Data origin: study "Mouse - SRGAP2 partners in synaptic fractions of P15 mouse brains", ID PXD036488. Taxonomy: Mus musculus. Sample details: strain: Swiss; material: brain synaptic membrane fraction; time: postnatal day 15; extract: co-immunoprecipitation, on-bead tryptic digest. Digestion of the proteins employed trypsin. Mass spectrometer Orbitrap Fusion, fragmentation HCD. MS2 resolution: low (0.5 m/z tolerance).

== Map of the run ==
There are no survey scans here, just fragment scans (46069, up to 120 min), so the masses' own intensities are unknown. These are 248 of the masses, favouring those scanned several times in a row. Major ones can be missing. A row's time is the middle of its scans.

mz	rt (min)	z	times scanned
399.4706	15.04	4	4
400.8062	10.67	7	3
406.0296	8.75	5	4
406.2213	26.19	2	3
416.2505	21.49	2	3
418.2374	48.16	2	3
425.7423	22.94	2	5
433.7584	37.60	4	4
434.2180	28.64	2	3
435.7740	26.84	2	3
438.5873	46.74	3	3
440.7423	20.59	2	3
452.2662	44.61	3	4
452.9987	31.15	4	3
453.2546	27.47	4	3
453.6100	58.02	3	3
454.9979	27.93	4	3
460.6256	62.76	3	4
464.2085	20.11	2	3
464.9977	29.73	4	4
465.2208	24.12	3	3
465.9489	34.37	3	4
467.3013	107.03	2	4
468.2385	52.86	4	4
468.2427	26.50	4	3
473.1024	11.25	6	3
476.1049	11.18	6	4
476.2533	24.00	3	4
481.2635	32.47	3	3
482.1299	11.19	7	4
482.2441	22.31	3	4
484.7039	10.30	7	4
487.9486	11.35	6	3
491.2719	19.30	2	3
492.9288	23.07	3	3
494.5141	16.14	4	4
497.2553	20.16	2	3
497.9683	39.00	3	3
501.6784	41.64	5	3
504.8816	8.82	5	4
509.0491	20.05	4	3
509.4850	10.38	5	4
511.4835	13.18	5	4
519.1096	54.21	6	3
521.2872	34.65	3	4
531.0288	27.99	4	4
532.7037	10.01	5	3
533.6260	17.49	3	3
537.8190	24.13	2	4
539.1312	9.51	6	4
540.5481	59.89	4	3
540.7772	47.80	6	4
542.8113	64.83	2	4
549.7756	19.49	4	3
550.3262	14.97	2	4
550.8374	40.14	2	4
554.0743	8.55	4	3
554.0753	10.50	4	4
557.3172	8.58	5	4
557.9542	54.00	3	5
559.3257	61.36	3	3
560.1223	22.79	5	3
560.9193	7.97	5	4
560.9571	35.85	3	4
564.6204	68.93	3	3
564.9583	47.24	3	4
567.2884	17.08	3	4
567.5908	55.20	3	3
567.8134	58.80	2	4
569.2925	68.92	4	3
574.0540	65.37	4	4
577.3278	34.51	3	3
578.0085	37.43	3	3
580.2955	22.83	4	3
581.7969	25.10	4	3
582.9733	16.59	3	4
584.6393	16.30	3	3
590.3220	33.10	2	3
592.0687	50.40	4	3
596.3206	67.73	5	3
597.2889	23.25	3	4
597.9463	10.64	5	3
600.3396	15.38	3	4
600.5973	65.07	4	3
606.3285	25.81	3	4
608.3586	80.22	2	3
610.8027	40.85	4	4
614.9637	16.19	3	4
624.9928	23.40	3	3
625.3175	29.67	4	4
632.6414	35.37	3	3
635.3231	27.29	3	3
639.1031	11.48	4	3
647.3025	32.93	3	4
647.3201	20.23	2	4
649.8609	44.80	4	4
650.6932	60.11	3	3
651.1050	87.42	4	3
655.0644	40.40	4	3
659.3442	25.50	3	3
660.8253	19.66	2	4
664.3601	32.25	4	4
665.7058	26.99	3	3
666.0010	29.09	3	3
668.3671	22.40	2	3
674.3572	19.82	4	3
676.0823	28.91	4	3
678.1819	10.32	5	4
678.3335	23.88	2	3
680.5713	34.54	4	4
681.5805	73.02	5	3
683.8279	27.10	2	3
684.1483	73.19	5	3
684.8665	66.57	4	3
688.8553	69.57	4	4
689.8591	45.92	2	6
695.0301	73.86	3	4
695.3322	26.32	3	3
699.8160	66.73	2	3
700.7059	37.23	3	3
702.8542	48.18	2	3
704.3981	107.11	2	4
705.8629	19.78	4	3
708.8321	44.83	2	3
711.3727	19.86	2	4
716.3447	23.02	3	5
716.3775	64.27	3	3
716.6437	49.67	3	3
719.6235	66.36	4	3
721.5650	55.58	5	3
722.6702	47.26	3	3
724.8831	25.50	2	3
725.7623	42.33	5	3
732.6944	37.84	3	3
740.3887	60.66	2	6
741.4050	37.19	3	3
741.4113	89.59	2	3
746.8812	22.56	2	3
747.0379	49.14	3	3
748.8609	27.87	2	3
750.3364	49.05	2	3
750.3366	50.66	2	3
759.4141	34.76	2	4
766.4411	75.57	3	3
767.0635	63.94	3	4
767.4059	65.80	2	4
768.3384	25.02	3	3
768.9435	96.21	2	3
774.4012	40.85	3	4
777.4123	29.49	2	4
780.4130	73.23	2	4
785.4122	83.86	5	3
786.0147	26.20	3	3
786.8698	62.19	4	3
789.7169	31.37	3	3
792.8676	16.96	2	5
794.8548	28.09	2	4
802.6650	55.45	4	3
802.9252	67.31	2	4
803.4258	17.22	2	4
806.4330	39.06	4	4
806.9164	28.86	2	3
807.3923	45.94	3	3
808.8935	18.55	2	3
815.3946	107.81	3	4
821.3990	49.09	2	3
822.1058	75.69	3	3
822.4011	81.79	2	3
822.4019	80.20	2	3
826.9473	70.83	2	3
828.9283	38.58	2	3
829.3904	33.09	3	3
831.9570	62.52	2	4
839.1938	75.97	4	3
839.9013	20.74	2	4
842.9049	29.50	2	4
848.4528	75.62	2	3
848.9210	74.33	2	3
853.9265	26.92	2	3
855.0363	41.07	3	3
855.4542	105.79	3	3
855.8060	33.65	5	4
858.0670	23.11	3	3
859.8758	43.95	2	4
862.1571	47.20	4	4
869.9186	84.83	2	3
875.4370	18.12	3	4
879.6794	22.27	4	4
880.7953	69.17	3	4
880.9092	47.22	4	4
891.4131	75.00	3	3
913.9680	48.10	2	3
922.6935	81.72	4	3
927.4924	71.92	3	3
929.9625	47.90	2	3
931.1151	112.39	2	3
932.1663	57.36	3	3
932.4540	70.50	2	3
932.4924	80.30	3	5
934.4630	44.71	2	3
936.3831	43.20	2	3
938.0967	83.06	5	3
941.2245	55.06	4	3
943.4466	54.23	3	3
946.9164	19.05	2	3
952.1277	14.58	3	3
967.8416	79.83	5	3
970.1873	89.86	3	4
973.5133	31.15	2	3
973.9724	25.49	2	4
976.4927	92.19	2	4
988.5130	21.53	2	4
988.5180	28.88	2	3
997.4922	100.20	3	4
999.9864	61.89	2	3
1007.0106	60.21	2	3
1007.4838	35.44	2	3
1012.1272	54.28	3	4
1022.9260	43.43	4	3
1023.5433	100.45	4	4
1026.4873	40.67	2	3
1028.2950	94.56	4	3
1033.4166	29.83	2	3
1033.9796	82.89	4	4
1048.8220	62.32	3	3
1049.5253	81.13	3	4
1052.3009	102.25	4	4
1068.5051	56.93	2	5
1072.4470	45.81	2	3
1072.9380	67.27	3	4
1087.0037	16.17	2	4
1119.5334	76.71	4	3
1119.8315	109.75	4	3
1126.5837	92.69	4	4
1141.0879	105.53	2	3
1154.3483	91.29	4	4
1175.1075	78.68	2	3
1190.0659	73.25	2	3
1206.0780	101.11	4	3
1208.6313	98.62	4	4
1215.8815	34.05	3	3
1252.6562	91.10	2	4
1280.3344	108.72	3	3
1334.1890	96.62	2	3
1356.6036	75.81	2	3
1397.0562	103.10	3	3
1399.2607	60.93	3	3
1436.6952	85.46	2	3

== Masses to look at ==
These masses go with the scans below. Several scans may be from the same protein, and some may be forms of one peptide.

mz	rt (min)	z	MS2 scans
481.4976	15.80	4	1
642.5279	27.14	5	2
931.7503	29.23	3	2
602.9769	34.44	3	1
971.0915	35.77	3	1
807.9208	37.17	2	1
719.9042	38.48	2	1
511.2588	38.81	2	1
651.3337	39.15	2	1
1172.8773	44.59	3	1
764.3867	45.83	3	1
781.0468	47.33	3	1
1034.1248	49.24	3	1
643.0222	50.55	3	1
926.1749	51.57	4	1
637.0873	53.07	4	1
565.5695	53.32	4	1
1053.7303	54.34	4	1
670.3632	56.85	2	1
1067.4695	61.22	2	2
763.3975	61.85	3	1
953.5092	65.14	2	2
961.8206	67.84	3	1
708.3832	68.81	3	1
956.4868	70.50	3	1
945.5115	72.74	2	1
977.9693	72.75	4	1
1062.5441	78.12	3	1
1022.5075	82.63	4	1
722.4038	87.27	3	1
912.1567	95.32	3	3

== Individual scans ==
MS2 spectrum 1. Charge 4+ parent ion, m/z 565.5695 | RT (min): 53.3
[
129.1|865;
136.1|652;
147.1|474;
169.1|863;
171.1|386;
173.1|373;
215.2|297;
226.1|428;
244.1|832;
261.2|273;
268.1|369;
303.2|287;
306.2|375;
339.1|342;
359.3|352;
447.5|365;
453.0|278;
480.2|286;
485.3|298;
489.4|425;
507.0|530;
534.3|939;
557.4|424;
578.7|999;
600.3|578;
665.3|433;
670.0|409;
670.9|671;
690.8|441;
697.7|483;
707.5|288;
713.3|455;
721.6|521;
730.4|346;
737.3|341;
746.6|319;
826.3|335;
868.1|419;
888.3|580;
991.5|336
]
Marked peaks:
147.1 → y1
261.2 → y2
489.4 → y4
730.4 → y6
453.0 → y8(2+)
991.5 → y9
690.8 → y12(2+)
868.1 → y15(2+)
169.1 → b2
268.1 → b3
339.1 → b4
578.7 → b11(2+)
129.1 → y1-H2O
721.6 → y20(3+) or b14(2+)
136.1 → imm Y
Candidate: PAVASVPKELYLSSSLKDLNK (99%)

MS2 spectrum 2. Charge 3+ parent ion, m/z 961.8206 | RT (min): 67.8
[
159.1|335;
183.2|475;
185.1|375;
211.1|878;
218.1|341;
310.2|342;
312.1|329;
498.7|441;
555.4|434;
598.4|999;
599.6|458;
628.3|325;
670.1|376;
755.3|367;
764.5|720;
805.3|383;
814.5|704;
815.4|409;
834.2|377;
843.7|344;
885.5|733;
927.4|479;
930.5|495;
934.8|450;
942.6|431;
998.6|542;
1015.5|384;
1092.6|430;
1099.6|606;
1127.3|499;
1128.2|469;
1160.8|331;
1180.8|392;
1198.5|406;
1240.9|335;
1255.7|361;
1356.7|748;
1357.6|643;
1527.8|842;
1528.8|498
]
Marked peaks:
218.1 → y2
598.4 → y6
814.5 → y8
885.5 → y9
998.6 → y10
1099.6 → y11
1527.8 → y15
764.5 → y15(2+)
843.7 → y17(2+)
927.4 → b9
1198.5 → b12
1255.7 → b13
628.3 → b13(2+)
1356.7 → b14
599.6 → y6 isotope
815.4 → y8 isotope
1357.6 → b14 isotope
1528.8 → y15 isotope
Candidate: M(+15.99)GPPGRESVSLAGTPSDETLATDPLGLAK (90%)

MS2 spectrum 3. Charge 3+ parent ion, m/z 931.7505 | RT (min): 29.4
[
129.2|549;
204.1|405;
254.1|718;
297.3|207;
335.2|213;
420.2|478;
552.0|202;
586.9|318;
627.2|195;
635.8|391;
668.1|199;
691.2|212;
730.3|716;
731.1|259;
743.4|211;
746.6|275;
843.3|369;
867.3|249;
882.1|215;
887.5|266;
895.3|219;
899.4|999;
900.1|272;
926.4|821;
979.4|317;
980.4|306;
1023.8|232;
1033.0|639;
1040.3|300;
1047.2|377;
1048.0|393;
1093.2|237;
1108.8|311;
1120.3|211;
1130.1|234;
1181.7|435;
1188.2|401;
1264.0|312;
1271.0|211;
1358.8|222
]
Marked peaks:
335.2 → y3
979.4 → y8
1271.0 → y22(2+)
254.1 → b2
730.3 → b6
743.4 → b13(2+)
843.3 → b15(2+)
420.2 → b4-H3PO4
129.2 → a1 or y1-H2O
899.4 → precursor-H3PO4(3+)
731.1 → b6 isotope
Candidate: RPPS(+79.97)PDPNTKVSEEAESQQWDTSK (85%)

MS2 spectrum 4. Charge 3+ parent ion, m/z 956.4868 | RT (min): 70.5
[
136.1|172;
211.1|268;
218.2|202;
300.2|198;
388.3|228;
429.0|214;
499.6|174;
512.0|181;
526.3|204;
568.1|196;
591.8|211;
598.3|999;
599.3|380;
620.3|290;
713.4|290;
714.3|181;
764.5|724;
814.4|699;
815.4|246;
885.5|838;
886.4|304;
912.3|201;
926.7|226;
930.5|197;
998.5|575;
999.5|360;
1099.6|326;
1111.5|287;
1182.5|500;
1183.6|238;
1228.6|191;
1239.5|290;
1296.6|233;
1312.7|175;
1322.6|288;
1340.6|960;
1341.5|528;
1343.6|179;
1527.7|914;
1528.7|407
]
Relative to scan 2, this peptide measures about 16.00 Da lighter. Shared peaks include that scan's y2, y6, y8, y9, y10, y11, y15 and y15(2+). Moved by the same mass, divided by the ion's charge: that scan's b12 to 1182.5, b13 to 1239.5, b13(2+) to 620.3, b14 to 1340.6.
Marked peaks:
218.2 → y2
388.3 → y4
598.3 → y6
300.2 → y6(2+)
713.4 → y7
814.4 → y8
885.5 → y9
998.5 → y10
1099.6 → y11
1228.6 → y12
1343.6 → y13
1527.7 → y15
764.5 → y15(2+)
1111.5 → b11
1182.5 → b12
591.8 → b12(2+)
1239.5 → b13
620.3 → b13(2+)
1340.6 → b14
1322.6 → b14-H2O
499.6 → b10(2+) or y10(2+)
599.3 → y6 isotope
815.4 → y8 isotope
886.4 → y9 isotope
999.5 → y10 isotope
1183.6 → b12 isotope
1341.5 → b14 isotope
1528.7 → y15 isotope
Candidate: MGPPGRESVSLAGTPSDETLATDPLGLAK (99%)

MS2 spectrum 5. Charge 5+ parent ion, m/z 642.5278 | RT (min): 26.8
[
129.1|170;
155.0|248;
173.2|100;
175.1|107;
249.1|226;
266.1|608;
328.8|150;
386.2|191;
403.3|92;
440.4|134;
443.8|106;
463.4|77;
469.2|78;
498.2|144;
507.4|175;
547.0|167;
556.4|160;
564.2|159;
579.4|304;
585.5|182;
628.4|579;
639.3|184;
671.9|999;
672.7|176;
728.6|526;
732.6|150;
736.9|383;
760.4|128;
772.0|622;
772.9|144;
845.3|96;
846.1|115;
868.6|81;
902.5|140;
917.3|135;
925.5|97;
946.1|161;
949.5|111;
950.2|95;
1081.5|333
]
Marked peaks:
175.1 → y1
328.8 → y5(2+)
386.2 → y6(2+)
443.8 → y7(2+)
628.4 → y11(2+)
671.9 → y12(2+)
728.6 → y13(2+)
772.0 → y14(2+)
845.3 → y15(2+)
902.5 → y16(2+)
946.1 → y17(2+)
917.3 → y24(3+)
266.1 → b2
760.4 → b13(2+)
556.4 → b14(3+)
585.5 → b15(3+)
249.1 → b2-NH3
564.2 → y15(3+) or y9(2+)
868.6 → b15-H2O(2+) or y7-H2O
925.5 → b16-NH3(2+) or b16-H2O(2+)
Candidate: HQPPPIRNLHQSNFSLSGAQIDDNNPRR (99%)

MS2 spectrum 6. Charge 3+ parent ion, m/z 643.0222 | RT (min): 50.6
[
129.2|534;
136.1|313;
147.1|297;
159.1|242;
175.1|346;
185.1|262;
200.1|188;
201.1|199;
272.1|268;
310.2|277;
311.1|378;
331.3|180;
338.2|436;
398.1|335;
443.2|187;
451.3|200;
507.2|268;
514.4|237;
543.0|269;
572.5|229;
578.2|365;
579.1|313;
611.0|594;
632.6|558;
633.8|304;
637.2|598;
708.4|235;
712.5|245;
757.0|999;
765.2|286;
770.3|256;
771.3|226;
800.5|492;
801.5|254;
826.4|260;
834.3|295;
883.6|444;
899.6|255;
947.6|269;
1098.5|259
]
Marked peaks:
147.1 → y1
331.3 → y3
572.5 → y5
800.5 → y7
899.6 → y8
757.0 → y15(2+)
200.1 → b2
834.3 → b17(2+)
129.2 → y1-H2O
310.2 → b3-H2O
311.1 → b3-NH3
398.1 → b4-NH3 or b9-H2O(2+)
708.4 → y14(2+) or b8-NH3
637.2 → precursor-H2O(3+)
801.5 → y7 isotope
Candidate: QAQSPGGVSSEVEVLKALK (99%)

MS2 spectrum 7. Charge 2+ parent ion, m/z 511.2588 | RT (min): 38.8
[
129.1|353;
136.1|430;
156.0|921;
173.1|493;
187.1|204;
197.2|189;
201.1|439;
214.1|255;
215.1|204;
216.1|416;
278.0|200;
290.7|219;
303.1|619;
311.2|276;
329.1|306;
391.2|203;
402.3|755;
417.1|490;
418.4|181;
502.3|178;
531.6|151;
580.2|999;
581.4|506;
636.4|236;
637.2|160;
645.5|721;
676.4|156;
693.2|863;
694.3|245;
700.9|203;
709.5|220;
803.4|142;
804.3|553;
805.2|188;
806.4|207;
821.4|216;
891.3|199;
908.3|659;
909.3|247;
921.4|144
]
Marked peaks:
156.0 → y1
303.1 → y2
417.1 → y3
580.2 → y4
290.7 → y4(2+)
693.2 → y5
821.4 → y6
908.3 → y7
201.1 → b2
329.1 → b3
803.4 → y6-H2O
891.3 → y7-NH3
311.2 → b3-H2O
173.1 → a2
502.3 → precursor-H2O(2+)
136.1 → imm Y
581.4 → y4 isotope
694.3 → y5 isotope
909.3 → y7 isotope
Candidate: LSQLYNFH (99%)

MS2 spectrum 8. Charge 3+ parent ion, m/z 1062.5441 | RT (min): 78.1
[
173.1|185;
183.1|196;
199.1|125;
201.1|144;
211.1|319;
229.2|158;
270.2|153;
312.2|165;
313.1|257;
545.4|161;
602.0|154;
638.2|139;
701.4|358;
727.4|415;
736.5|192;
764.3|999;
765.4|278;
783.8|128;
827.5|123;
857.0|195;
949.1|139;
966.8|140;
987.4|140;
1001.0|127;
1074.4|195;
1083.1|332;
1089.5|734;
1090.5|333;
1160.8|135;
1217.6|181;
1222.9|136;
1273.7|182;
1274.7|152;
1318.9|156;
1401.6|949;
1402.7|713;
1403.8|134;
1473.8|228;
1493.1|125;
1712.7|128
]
Marked peaks:
764.3 → y8
1089.5 → y11
545.4 → y11(2+)
1217.6 → y13
1401.6 → y15
701.4 → y15(2+)
1712.7 → y18
857.0 → y18(2+)
1493.1 → y30(2+)
201.1 → b2
1473.8 → b14
183.1 → b2-H2O
827.5 → b16-H2O(2+)
173.1 → a2
270.2 → a3
765.4 → y8 isotope
1090.5 → y11 isotope
Candidate: SLPGSALELRYSQAPTLPSGAPLDPYGAGSGR (90%)

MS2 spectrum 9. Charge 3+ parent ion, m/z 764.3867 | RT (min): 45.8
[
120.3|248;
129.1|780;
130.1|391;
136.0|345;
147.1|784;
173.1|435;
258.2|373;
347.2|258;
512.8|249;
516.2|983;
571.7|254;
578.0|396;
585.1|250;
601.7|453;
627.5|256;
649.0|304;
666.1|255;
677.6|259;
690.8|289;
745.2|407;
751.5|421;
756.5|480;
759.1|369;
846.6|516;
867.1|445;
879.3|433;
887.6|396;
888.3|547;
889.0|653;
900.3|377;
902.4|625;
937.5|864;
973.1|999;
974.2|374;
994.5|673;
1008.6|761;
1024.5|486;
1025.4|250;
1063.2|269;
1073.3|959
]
Marked peaks:
147.1 → y1
347.2 → y3
888.3 → y16(2+)
994.5 → y18(2+)
516.2 → b4
745.2 → b12(2+)
578.0 → b14(3+)
902.4 → b15(2+)
601.7 → b15(3+)
937.5 → b16(2+)
973.1 → b17(2+)
649.0 → b17(3+)
1008.6 → b18(2+)
1073.3 → b19(2+)
129.1 → y1-H2O
Candidate: FRPDQRFLEEGNLEAAAAEK (90%)

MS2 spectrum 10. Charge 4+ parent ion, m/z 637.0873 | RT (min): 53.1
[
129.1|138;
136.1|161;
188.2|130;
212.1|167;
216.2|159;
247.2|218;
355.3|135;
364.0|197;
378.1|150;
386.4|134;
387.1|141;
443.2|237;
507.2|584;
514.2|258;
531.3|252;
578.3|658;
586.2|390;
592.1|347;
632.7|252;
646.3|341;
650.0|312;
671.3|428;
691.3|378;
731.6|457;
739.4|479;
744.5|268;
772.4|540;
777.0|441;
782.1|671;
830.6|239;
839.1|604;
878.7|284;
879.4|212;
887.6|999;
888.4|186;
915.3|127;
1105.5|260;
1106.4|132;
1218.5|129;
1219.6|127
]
Marked peaks:
531.3 → y4
646.3 → y5
650.0 → y11(2+)
731.6 → y12(2+)
782.1 → y13(2+)
839.1 → y14(2+)
887.6 → y15(2+)
592.1 → y15(3+)
671.3 → b5
772.4 → b6
387.1 → b6(2+)
915.3 → b15(2+)
514.2 → y4-NH3
878.7 → y15-H2O(2+)
744.5 → a6
632.7 → precursor-H2O(4+)
136.1 → imm Y
Candidate: TRWLNTPNTYLRVNVADEVQR (99%)

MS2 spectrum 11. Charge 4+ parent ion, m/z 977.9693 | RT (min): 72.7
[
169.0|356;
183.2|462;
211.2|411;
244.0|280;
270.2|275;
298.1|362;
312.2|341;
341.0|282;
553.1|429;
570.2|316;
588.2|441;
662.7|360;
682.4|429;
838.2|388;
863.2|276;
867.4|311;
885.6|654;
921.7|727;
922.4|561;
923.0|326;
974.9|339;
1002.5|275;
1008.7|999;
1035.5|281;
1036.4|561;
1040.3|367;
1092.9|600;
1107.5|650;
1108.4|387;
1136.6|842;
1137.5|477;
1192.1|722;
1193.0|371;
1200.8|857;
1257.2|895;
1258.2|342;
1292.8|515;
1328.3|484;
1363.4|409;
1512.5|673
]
Marked peaks:
1092.9 → y19(2+)
1136.6 → y20(2+)
1200.8 → y21(2+)
1257.2 → y22(2+)
1292.8 → y23(2+)
1328.3 → y24(2+)
1512.5 → y28(2+)
1008.7 → y28(3+)
244.0 → b2
588.2 → b6
885.6 → b9
1002.5 → y28-H2O(3+)
570.2 → b6-H2O
867.4 → b9-H2O
1035.5 → y18(2+) or b11-H2O
Candidate: QDAGSEPVTPASLAALQSDVQPVGHDYVEEVRNDEGK via the M+1 peak (90%)

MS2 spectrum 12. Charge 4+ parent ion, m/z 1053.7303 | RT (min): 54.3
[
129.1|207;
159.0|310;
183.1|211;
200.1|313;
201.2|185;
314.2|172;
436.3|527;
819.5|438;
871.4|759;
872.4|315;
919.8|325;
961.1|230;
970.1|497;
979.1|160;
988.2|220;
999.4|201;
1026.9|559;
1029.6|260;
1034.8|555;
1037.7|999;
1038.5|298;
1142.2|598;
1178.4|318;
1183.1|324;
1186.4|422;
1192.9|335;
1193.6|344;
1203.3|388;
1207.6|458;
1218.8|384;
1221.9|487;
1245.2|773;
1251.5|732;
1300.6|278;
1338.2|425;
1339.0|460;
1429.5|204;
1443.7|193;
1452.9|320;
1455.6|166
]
Marked peaks:
871.4 → y9
436.3 → y9(2+)
819.5 → y16(2+)
970.1 → y19(2+)
1034.8 → y20(2+)
1142.2 → y22(2+)
1207.6 → y23(2+)
1338.2 → y38(3+)
200.1 → b2
314.2 → b3
129.1 → y1-H2O
183.1 → b2-NH3
1221.9 → y35(3+) or b23-H2O(2+)
872.4 → y9 isotope
Candidate: AQNFSSGSREPFSGPTFMSQETSLGSSQYEDPRGAQSAGK via the M+1 peak (90%)

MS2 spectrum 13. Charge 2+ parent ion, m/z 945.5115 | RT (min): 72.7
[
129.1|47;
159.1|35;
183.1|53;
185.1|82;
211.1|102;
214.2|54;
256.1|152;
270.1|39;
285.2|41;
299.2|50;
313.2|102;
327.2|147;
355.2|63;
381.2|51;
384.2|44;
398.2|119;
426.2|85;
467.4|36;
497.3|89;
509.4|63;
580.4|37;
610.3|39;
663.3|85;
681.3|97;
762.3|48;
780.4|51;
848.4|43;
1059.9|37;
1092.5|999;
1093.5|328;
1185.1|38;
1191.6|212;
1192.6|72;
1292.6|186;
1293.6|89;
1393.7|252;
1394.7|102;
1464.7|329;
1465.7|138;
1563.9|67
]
Marked peaks:
848.4 → y8
1092.5 → y10
1191.6 → y11
1292.6 → y12
1393.7 → y13
1464.7 → y14
1563.9 → y15
185.1 → b2
256.1 → b3
327.2 → b4
426.2 → b5
497.3 → b6
580.4 → b7-H2O
681.3 → b8-H2O
780.4 → b9-H2O
299.2 → a4
398.2 → a5
1093.5 → y10 isotope
1192.6 → y11 isotope
1293.6 → y12 isotope
1394.7 → y13 isotope
1465.7 → y14 isotope
Candidate: LAAAVATTVPFSATMSPVR (99%)

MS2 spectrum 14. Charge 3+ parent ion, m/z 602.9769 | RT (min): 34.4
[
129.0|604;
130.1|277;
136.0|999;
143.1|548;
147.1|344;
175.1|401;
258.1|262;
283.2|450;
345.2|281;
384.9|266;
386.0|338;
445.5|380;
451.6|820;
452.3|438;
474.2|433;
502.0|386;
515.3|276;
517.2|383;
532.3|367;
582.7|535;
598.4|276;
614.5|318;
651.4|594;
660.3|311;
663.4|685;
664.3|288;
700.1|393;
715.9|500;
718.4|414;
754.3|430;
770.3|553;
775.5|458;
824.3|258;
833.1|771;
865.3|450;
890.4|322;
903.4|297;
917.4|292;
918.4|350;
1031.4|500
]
Marked peaks:
147.1 → y1
532.3 → y4
663.4 → y5
890.4 → y7
384.9 → y9(3+)
775.5 → y12(2+)
833.1 → y13(2+)
143.1 → b2
770.3 → b7
386.0 → b7(2+)
917.4 → b8
1031.4 → b9
129.0 → y1-H2O
515.3 → y4-NH3
258.1 → b3 or y2-NH3
824.3 → y13-H2O(2+) or y13-NH3(2+)
664.3 → y5 isotope
Candidate: AADLRQDFNLMEQKK (99%)

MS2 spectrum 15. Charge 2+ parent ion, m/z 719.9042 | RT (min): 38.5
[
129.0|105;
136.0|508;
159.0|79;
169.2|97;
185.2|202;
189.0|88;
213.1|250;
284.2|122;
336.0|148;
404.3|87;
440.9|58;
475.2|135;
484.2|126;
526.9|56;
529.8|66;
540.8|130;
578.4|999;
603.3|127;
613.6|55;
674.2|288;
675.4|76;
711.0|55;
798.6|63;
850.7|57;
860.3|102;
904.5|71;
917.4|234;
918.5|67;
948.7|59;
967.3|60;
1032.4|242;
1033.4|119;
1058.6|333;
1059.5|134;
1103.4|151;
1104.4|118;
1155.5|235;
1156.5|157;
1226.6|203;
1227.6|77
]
Marked peaks:
189.0 → y2
904.5 → y9
1058.6 → y11
529.8 → y11(2+)
1155.5 → y12
578.4 → y12(2+)
1226.6 → y13
213.1 → b2
284.2 → b3
475.2 → b10(2+)
674.2 → y7-NH3
185.2 → a2
711.0 → precursor-H2O(2+)
675.4 → y7-NH3 isotope
1059.5 → y11 isotope
1156.5 → y12 isotope
1227.6 → y13 isotope
Candidate: IVAPPGGRSNITSLG (90%)

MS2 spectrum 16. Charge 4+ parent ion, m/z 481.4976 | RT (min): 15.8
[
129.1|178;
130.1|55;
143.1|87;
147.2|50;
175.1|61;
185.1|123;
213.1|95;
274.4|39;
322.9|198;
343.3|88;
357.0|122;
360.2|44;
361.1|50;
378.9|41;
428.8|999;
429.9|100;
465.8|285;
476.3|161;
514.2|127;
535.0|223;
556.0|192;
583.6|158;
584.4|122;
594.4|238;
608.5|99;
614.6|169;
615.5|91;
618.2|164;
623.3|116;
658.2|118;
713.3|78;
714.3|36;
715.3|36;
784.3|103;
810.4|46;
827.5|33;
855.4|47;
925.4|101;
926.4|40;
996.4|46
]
Marked peaks:
175.1 → y1
322.9 → y5(2+)
535.0 → y9(2+)
556.0 → y15(3+)
594.4 → y16(3+)
618.2 → y17(3+)
143.1 → b2
713.3 → b7
784.3 → b8
855.4 → b9
514.2 → y4-NH3
357.0 → y9(3+) or b7(2+)
714.3 → b7 isotope
Candidate: AADERGLAAPDPDLERAR (99%)

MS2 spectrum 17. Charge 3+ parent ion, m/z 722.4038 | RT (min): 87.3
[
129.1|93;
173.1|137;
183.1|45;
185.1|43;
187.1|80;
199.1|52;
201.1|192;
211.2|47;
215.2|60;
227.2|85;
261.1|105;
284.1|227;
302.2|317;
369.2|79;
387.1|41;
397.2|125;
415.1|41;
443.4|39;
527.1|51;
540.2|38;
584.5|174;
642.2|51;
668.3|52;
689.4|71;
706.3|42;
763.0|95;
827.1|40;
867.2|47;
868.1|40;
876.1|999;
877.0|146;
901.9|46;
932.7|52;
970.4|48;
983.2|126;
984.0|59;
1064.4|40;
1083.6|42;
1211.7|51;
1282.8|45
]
Marked peaks:
261.1 → y2
970.4 → y9
1083.6 → y10
1211.7 → y11
1282.8 → y12
706.3 → y13(2+)
763.0 → y14(2+)
876.1 → y16(2+)
584.5 → y16(3+)
932.7 → y17(2+)
983.2 → y18(2+)
201.1 → b2
302.2 → b3
415.1 → b4
129.1 → y1-H2O
867.2 → y16-H2O(2+)
183.1 → b2-H2O
284.1 → b3-H2O
397.2 → b4-H2O
173.1 → a2
Candidate: AETLPEIEAQLAQRVAALNK (99%)

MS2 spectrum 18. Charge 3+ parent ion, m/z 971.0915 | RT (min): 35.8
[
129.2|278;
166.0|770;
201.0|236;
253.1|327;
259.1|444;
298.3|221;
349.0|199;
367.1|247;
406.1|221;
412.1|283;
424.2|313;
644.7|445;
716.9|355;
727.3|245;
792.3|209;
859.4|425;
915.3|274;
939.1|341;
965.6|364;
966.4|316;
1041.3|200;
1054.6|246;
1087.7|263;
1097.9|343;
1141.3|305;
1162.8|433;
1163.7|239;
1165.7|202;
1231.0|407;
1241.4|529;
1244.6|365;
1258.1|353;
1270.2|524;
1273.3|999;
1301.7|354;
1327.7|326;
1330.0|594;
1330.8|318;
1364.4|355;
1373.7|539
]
Marked peaks:
166.0 → y1
253.1 → y2
367.1 → y4
424.2 → y5
1141.3 → y23(2+)
1241.4 → y26(2+)
1270.2 → y27(2+)
259.1 → b4
644.7 → b16(2+)
716.9 → b18(2+)
939.1 → b21(2+)
1162.8 → b27(2+)
1244.6 → b28(2+)
1273.3 → b29(2+)
1301.7 → b30(2+)
1330.0 → b31(2+)
1373.7 → b32(2+)
406.1 → y5-H2O
412.1 → b7-H2O
Candidate: SGGGGGGGGSWGGRSNSGPYR(+28.03)GGYGGGYGGGSF (30%)

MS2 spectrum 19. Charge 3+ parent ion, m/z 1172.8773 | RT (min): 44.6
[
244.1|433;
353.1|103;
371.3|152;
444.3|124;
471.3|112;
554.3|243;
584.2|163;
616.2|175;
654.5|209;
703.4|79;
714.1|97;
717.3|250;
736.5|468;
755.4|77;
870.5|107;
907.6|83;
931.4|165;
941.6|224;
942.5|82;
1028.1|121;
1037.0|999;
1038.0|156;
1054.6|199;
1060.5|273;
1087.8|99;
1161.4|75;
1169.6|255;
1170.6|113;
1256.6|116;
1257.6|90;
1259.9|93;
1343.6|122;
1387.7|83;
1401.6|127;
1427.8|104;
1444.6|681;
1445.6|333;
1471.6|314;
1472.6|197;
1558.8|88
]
Marked peaks:
244.1 → y2
444.3 → y4
616.2 → y6
717.3 → y7
931.4 → y9
1060.5 → y10
1471.6 → y14
736.5 → y14(2+)
1558.8 → y15
1037.0 → y21(2+)
1087.8 → y22(2+)
554.3 → b5
755.4 → b7
870.5 → b8
941.6 → b9
471.3 → b9(2+)
1054.6 → b10
1169.6 → b11
1256.6 → b12
1343.6 → b13
1444.6 → b14
1028.1 → y21-H2O(2+)
353.1 → b3-NH3
907.6 → y18-H2O(2+) or b18(2+)
942.5 → b9 isotope
1257.6 → b12 isotope
1445.6 → b14 isotope
1472.6 → y14 isotope
Candidate: VNRAISNDALDSSTPGSEGSSPDAQEDVTGDSLPK (99%)

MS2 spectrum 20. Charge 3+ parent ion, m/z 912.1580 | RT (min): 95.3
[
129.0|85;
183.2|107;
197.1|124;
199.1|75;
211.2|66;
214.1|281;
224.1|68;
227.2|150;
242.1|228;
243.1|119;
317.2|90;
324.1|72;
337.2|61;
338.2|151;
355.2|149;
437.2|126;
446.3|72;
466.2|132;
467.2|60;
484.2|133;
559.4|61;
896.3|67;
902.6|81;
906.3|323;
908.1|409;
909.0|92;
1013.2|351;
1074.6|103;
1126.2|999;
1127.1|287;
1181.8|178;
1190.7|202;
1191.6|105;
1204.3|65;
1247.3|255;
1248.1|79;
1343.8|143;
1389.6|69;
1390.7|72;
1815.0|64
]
Marked peaks:
317.2 → y3
446.3 → y4
559.4 → y5
1074.6 → y9
1389.6 → y12
1815.0 → y16
908.1 → y16(2+)
1013.2 → y18(2+)
1126.2 → y20(2+)
1190.7 → y21(2+)
1247.3 → y22(2+)
242.1 → b2
355.2 → b3
484.2 → b4
129.0 → y1-H2O
1181.8 → y21-H2O(2+)
337.2 → b3-H2O
338.2 → b3-NH3
466.2 → b4-H2O
902.6 → b8-H2O
214.1 → a2
906.3 → precursor-H2O(3+)
1390.7 → y12 isotope
Candidate: QLLEPEPIPLSKEADSWEIIEGLK (90%)

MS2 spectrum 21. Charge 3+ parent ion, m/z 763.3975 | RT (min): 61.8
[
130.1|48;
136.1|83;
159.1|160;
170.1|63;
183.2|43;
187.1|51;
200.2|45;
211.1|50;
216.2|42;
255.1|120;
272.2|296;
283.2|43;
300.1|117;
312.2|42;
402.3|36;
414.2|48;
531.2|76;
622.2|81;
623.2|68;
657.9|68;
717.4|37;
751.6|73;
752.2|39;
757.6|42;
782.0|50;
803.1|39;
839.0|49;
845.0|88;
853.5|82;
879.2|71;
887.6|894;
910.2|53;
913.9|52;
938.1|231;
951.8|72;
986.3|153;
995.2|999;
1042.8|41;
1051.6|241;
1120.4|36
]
Relative to scan 10, this peptide measures about 257.15 Da lighter. Recurring here: scan 10's y4, y13(2+), y14(2+) and y15(2+). Shifted by that mass: that scan's b5 to 414.2 (b3 here).
Marked peaks:
402.3 → y3
531.2 → y4
717.4 → y6
782.0 → y13(2+)
839.0 → y14(2+)
887.6 → y15(2+)
938.1 → y16(2+)
995.2 → y17(2+)
1051.6 → y18(2+)
300.1 → b2
414.2 → b3
272.2 → a2
986.3 → y17-H2O(2+) or y17-NH3(2+)
757.6 → precursor-H2O(3+)
136.1 → imm Y
159.1 → imm W
Candidate: WLNTPNTYLRVNVADEVQR (99%)

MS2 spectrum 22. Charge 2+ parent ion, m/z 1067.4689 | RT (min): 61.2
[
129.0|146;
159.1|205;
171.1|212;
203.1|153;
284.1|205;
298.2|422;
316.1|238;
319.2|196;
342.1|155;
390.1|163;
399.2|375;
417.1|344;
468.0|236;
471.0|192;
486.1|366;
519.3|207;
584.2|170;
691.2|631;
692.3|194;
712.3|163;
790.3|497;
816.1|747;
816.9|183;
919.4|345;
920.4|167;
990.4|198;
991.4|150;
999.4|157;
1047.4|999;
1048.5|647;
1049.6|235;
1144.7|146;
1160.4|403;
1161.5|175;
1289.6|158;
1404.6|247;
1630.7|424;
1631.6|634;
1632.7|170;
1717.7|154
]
Marked peaks:
319.2 → y3
390.1 → y4
519.3 → y5
691.2 → y7
790.3 → y8
919.4 → y9
990.4 → y10
1047.4 → y11
1160.4 → y12
1289.6 → y13
1404.6 → y14
1630.7 → y16
816.1 → y16(2+)
1717.7 → y17
203.1 → b2
316.1 → b3
417.1 → b4
129.0 → y1-H2O
298.2 → b3-H2O
399.2 → b4-H2O
486.1 → b5-H2O
712.3 → b7-H2O
692.3 → y7 isotope
920.4 → y9 isotope
991.4 → y10 isotope
1048.5 → y11 isotope
1161.5 → y12 isotope
Candidate: DSLTSPEDELGAEVGDEAGDK (99%)

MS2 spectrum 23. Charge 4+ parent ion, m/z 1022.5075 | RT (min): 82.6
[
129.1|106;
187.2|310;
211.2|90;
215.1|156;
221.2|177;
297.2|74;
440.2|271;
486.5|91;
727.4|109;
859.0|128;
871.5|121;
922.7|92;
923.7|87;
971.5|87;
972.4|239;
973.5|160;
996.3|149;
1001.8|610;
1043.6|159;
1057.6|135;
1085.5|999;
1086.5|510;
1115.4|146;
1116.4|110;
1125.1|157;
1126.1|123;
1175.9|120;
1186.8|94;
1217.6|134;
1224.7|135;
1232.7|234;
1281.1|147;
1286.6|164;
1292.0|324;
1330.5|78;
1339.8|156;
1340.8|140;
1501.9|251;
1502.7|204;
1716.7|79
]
Marked peaks:
727.4 → y6
1115.4 → y10
1716.7 → y16
859.0 → y16(2+)
922.7 → y17(2+)
1043.6 → y19(2+)
1125.1 → y20(2+)
1175.9 → y21(2+)
1232.7 → y22(2+)
1339.8 → y24(2+)
1501.9 → y28(2+)
1292.0 → y36(3+)
215.1 → b2
972.4 → b9
486.5 → b9(2+)
1085.5 → b10
129.1 → y1-H2O
187.2 → a2
1001.8 → b19(2+) or y28(3+)
973.5 → b9 isotope
1086.5 → b10 isotope
1116.4 → y10 isotope
Candidate: TIEANGRMVIPGGIDVNTYLQKPSQGMTSADDFFQGTK (90%)

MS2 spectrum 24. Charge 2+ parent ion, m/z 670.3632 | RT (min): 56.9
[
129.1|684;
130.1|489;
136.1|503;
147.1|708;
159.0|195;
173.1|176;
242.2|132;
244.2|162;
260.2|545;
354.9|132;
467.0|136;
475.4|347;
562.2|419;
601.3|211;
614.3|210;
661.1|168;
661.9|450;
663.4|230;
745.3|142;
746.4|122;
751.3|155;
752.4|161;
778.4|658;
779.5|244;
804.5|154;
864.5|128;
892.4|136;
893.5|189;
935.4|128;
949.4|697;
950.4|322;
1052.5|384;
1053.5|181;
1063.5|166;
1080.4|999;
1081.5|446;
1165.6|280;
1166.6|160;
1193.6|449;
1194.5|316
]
Marked peaks:
147.1 → y1
260.2 → y2
562.2 → y5
663.4 → b5
778.4 → b6
892.4 → b7
949.4 → b8
475.4 → b8(2+)
1080.4 → b9
1193.6 → b10
242.2 → y2-H2O
1063.5 → b9-NH3
129.1 → a1
864.5 → a7
1165.6 → y10-H2O or a10
779.5 → b6 isotope
950.4 → b8 isotope
1081.5 → b9 isotope
1194.5 → b10 isotope
Candidate: RFFVLDNGMLK (99%)

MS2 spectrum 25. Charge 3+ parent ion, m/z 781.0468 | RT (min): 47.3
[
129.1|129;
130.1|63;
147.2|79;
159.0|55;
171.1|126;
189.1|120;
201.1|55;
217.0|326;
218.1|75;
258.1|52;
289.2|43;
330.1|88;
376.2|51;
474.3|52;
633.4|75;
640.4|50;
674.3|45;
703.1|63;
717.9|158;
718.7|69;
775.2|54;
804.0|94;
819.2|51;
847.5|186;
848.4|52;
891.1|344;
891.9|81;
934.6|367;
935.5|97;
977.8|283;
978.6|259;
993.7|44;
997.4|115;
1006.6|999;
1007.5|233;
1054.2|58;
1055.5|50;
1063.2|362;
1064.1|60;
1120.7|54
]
Marked peaks:
147.2 → y1
289.2 → y3
376.2 → y4
633.4 → y7
717.9 → y14(2+)
804.0 → y16(2+)
847.5 → y17(2+)
891.1 → y18(2+)
934.6 → y19(2+)
977.8 → y20(2+)
1006.6 → y21(2+)
1063.2 → y22(2+)
1120.7 → y23(2+)
217.0 → b2
330.1 → b3
474.3 → b5
129.1 → y1-H2O
201.1 → y2-NH3
997.4 → y21-H2O(2+)
189.1 → a2
159.0 → imm W
Candidate: TDLGSSSSGDTRSLGTWGSLSAAK (99%)

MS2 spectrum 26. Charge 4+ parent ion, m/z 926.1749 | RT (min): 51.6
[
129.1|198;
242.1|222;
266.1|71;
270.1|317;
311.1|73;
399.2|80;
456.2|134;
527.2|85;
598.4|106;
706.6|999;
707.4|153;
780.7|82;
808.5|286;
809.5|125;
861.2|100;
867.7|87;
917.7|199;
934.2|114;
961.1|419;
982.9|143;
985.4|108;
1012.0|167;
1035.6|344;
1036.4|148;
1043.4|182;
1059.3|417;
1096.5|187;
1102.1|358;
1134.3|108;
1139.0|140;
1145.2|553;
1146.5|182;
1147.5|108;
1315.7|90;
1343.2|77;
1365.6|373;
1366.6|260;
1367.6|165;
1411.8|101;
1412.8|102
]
Marked peaks:
961.1 → y18(2+)
1343.2 → y25(2+)
982.9 → y28(3+)
1012.0 → y29(3+)
1035.6 → y30(3+)
1059.3 → y31(3+)
1102.1 → y32(3+)
1145.2 → y33(3+)
270.1 → b3
399.2 → b4
527.2 → b5
598.4 → b6
861.2 → b25(3+)
129.1 → y1-H2O
242.1 → a3
934.2 → y27(3+) or y9
Candidate: (+42.01)-AGVEQAASFGGHLNGDLDPDDREEGTSSTAEEAAKK (35%)

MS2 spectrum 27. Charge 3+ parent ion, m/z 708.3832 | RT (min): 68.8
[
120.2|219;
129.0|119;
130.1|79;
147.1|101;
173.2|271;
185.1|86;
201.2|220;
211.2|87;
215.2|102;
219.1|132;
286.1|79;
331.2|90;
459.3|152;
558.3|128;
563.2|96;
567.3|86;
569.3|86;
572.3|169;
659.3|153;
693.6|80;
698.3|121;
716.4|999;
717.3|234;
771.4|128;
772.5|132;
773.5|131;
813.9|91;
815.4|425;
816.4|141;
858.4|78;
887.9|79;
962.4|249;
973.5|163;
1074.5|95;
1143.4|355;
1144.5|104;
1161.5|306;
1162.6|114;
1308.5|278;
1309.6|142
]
Marked peaks:
147.1 → y1
331.2 → y3
459.3 → y5
558.3 → y6
659.3 → y7
716.4 → y8
815.4 → y9
962.4 → y10
771.4 → b7
858.4 → b8
973.5 → b9
1074.5 → b10
1161.5 → b11
1308.5 → b12
129.0 → y1-H2O
698.3 → y8-H2O
1143.4 → b11-H2O
572.3 → b11-H2O(2+)
887.9 → b18-H2O(2+)
173.2 → a2
567.3 → y12-NH3(2+) or y12-H2O(2+)
120.2 → imm F
717.3 → y8 isotope
816.4 → y9 isotope
1144.5 → b11-H2O isotope
1162.6 → b11 isotope
1309.6 → b12 isotope
Candidate: SLAERLTSDTSFVGTVGALAK (99%)

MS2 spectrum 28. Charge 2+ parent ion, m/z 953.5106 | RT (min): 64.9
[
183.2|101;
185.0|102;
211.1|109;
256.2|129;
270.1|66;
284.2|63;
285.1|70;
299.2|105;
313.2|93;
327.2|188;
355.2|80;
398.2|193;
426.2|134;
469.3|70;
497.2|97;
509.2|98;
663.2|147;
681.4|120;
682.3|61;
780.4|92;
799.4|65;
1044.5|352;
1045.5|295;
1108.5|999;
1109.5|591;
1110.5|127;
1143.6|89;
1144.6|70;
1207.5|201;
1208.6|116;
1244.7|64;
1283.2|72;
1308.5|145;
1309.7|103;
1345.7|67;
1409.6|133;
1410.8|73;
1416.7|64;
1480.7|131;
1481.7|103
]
Compared with scan 13, this peptide measures about 16.00 Da heavier. Recurring here: scan 13's b2, b3, b4, b5 and b6. Moved by the same mass: that scan's y10 to 1108.5, y11 to 1207.5, y12 to 1308.5, y13 to 1409.6, y14 to 1480.7.
Marked peaks:
1108.5 → y10
1207.5 → y11
1308.5 → y12
1409.6 → y13
1480.7 → y14
185.0 → b2
256.2 → b3
327.2 → b4
426.2 → b5
497.2 → b6
681.4 → b8-H2O
780.4 → b9-H2O
299.2 → a4
398.2 → a5
469.3 → a6
1109.5 → y10 isotope
1208.6 → y11 isotope
1309.7 → y12 isotope
1410.8 → y13 isotope
1481.7 → y14 isotope
Candidate: LAAAVATTVPFSATM(+15.99)SPVR (90%)

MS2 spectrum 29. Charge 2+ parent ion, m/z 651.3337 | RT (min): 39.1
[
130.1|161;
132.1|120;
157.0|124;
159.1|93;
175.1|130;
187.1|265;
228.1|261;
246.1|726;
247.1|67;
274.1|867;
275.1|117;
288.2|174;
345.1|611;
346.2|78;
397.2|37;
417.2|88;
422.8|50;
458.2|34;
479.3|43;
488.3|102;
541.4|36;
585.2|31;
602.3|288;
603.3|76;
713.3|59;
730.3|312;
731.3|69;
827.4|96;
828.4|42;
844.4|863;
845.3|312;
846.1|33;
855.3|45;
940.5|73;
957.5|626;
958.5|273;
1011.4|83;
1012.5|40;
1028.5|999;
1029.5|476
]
Marked peaks:
175.1 → y1
288.2 → y2
417.2 → y3
488.3 → y4
602.3 → y5
730.3 → y6
844.4 → y7
422.8 → y7(2+)
957.5 → y8
479.3 → y8(2+)
1028.5 → y9
274.1 → b2
345.1 → b3
458.2 → b4
157.0 → y1-H2O
585.2 → y5-NH3
713.3 → y6-NH3
827.4 → y7-NH3
940.5 → y8-NH3
1011.4 → y9-NH3
246.1 → a2
159.1 → imm W
603.3 → y5 isotope
731.3 → y6 isotope
828.4 → y7-NH3 isotope
845.3 → y7 isotope
958.5 → y8 isotope
1012.5 → y9-NH3 isotope
1029.5 → y9 isotope
Candidate: SWALNQNAELR (99%)

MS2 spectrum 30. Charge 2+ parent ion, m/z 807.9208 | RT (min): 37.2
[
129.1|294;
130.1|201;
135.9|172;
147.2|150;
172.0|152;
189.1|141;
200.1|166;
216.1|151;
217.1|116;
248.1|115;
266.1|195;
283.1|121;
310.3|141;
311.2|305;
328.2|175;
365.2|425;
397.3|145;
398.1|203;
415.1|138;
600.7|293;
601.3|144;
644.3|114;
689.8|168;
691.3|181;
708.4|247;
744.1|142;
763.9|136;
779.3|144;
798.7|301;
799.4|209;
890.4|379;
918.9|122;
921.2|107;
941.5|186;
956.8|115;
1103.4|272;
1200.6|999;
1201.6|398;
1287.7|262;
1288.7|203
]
Marked peaks:
147.2 → y1
890.4 → y8
1103.4 → y11
1200.6 → y12
1287.7 → y13
644.3 → y13(2+)
744.1 → y15(2+)
200.1 → b2
328.2 → b3
415.1 → b4
129.1 → y1-H2O
310.3 → b3-H2O
311.2 → b3-NH3
397.3 → b4-H2O
398.1 → b4-NH3
172.0 → a2
708.4 → b8-NH3 or y14(2+)
798.7 → precursor-H2O(2+)
1201.6 → y12 isotope
1288.7 → y13 isotope
Candidate: QAQSPGGVSSEVEVLK (90%)

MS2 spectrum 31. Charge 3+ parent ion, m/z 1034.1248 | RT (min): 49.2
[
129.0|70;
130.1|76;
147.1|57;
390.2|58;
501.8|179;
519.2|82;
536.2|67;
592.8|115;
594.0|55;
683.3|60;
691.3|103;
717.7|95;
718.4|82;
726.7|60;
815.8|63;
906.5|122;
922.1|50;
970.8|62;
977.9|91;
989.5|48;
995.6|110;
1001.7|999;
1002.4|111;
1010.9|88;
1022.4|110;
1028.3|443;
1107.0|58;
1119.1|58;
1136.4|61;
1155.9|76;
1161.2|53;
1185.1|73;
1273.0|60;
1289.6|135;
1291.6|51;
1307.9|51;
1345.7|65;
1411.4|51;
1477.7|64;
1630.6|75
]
Marked peaks:
390.2 → y4
519.2 → y5
691.3 → y7
1289.6 → y13
1630.6 → y16
815.8 → y16(2+)
1002.4 → b9
501.8 → b9(2+)
906.5 → b16(2+)
970.8 → b17(2+)
1155.9 → b21(2+)
1291.6 → b24(2+)
1477.7 → b28(2+)
129.0 → y1-H2O
130.1 → y1-NH3
1136.4 → y22-H3PO4(2+)
536.2 → b10-H3PO4(2+)
592.8 → b11-H3PO4(2+)
922.1 → b17-H3PO4(2+)
1107.0 → b21-H3PO4(2+)
1185.1 → b23-H3PO4(2+)
1001.7 → precursor-H3PO4(3+)
1028.3 → precursor-H2O(3+)
Candidate: SSASELRRDS(+79.97)LTSPEDELGAEVGDEAGDK (30%); SSASELRRDSLTS(+79.97)PEDELGAEVGDEAGDK (15%); SS(+79.97)ASELRRDSLTSPEDELGAEVGDEAGDK (15%); S(+79.97)SASELRRDSLTSPEDELGAEVGDEAGDK (15%)
These differ only in where the modification sits.

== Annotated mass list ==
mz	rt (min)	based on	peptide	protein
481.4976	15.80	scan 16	AADERGLAAPDPDLERAR	Tspyl5
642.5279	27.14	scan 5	HQPPPIRNLHQSNFSLSGAQIDDNNPRR	Crmp1
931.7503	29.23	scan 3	RPPS(+79.97)PDPNTKVSEEAESQQWDTSK	Sptbn1
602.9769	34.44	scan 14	AADLRQDFNLMEQKK	Add2
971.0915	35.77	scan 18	SGGGGGGGGSWGGRSNSGPYR(+28.03)GGYGGGYGGGSF (only a guess)	Hnrnpa0, if the peptide is right
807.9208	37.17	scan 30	QAQSPGGVSSEVEVLK	Ppfia3
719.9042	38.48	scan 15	IVAPPGGRSNITSLG	Crmp1
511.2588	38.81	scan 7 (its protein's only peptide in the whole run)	LSQLYNFH	Srgap2 (rests on one peptide)
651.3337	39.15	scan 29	SWALNQNAELR	a variant or close relative of Osbpl6
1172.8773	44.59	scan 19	VNRAISNDALDSSTPGSEGSSPDAQEDVTGDSLPK	Map9
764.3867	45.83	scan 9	FRPDQRFLEEGNLEAAAAEK	Osbpl6
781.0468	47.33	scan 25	TDLGSSSSGDTRSLGTWGSLSAAK	Gprin1
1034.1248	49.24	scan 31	SSASELRRDS(+79.97)LTSPEDELGAEVGDEAGDK (only a guess)	Fam171a2, if the peptide is right
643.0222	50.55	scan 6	QAQSPGGVSSEVEVLKALK	Ppfia3
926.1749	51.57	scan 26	(+42.01)-AGVEQAASFGGHLNGDLDPDDREEGTSSTAEEAAKK (only a guess)	Metap2, if the peptide is right
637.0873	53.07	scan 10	TRWLNTPNTYLRVNVADEVQR	Add2
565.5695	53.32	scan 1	PAVASVPKELYLSSSLKDLNK	Usp8
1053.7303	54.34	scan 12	AQNFSSGSREPFSGPTFMSQETSLGSSQYEDPRGAQSAGK via the M+1 peak	Dido1
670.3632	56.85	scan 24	RFFVLDNGMLK	Osbpl6
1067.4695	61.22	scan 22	DSLTSPEDELGAEVGDEAGDK	Fam171a2
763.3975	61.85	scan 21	WLNTPNTYLRVNVADEVQR	Add2
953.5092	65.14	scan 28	LAAAVATTVPFSATM(+15.99)SPVR	Osbpl6
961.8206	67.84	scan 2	M(+15.99)GPPGRESVSLAGTPSDETLATDPLGLAK	Ppfia3
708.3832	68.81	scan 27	SLAERLTSDTSFVGTVGALAK	Tspyl5
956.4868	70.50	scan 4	MGPPGRESVSLAGTPSDETLATDPLGLAK	Ppfia3
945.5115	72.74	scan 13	LAAAVATTVPFSATMSPVR	Osbpl6
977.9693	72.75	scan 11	QDAGSEPVTPASLAALQSDVQPVGHDYVEEVRNDEGK via the M+1 peak	Zfr
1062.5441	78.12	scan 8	SLPGSALELRYSQAPTLPSGAPLDPYGAGSGR	Ppfia3
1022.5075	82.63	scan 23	TIEANGRMVIPGGIDVNTYLQKPSQGMTSADDFFQGTK	Crmp1
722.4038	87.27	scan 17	AETLPEIEAQLAQRVAALNK	Ppfia3
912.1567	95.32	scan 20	QLLEPEPIPLSKEADSWEIIEGLK	Osbpl6

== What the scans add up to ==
- Scans 2, 4, 6, 8, 17 and 30: 5 peptides of Liprin-alpha-3 (Ppfia3, P60469). These scans cover residues 139-157, 368-387, 508-539 and 779-807 of its 1194 residues.
- Scans 5, 15 and 23: 3 peptides of Dihydropyrimidinase-related protein 1 (Crmp1, P97427). These scans cover residues 57-94, 526-553 and 558-572 of its 572 residues.
- Scans 9, 13, 20, 24, 28 and 29: 5 peptides of Oxysterol-binding protein-related protein 6 (Osbpl6, Q8BXR9) or of its close relatives.
- Scans 10, 14 and 21: 3 peptides of Beta-adducin (Add2, Q9QYB8). These scans cover residues 38-52 and 431-451 of its 725 residues.
- Scans 16 and 27: 2 peptides of Testis-specific Y-encoded-like protein 5 (Tspyl5, Q69ZB3). These scans cover residues 87-125 of its 406 residues.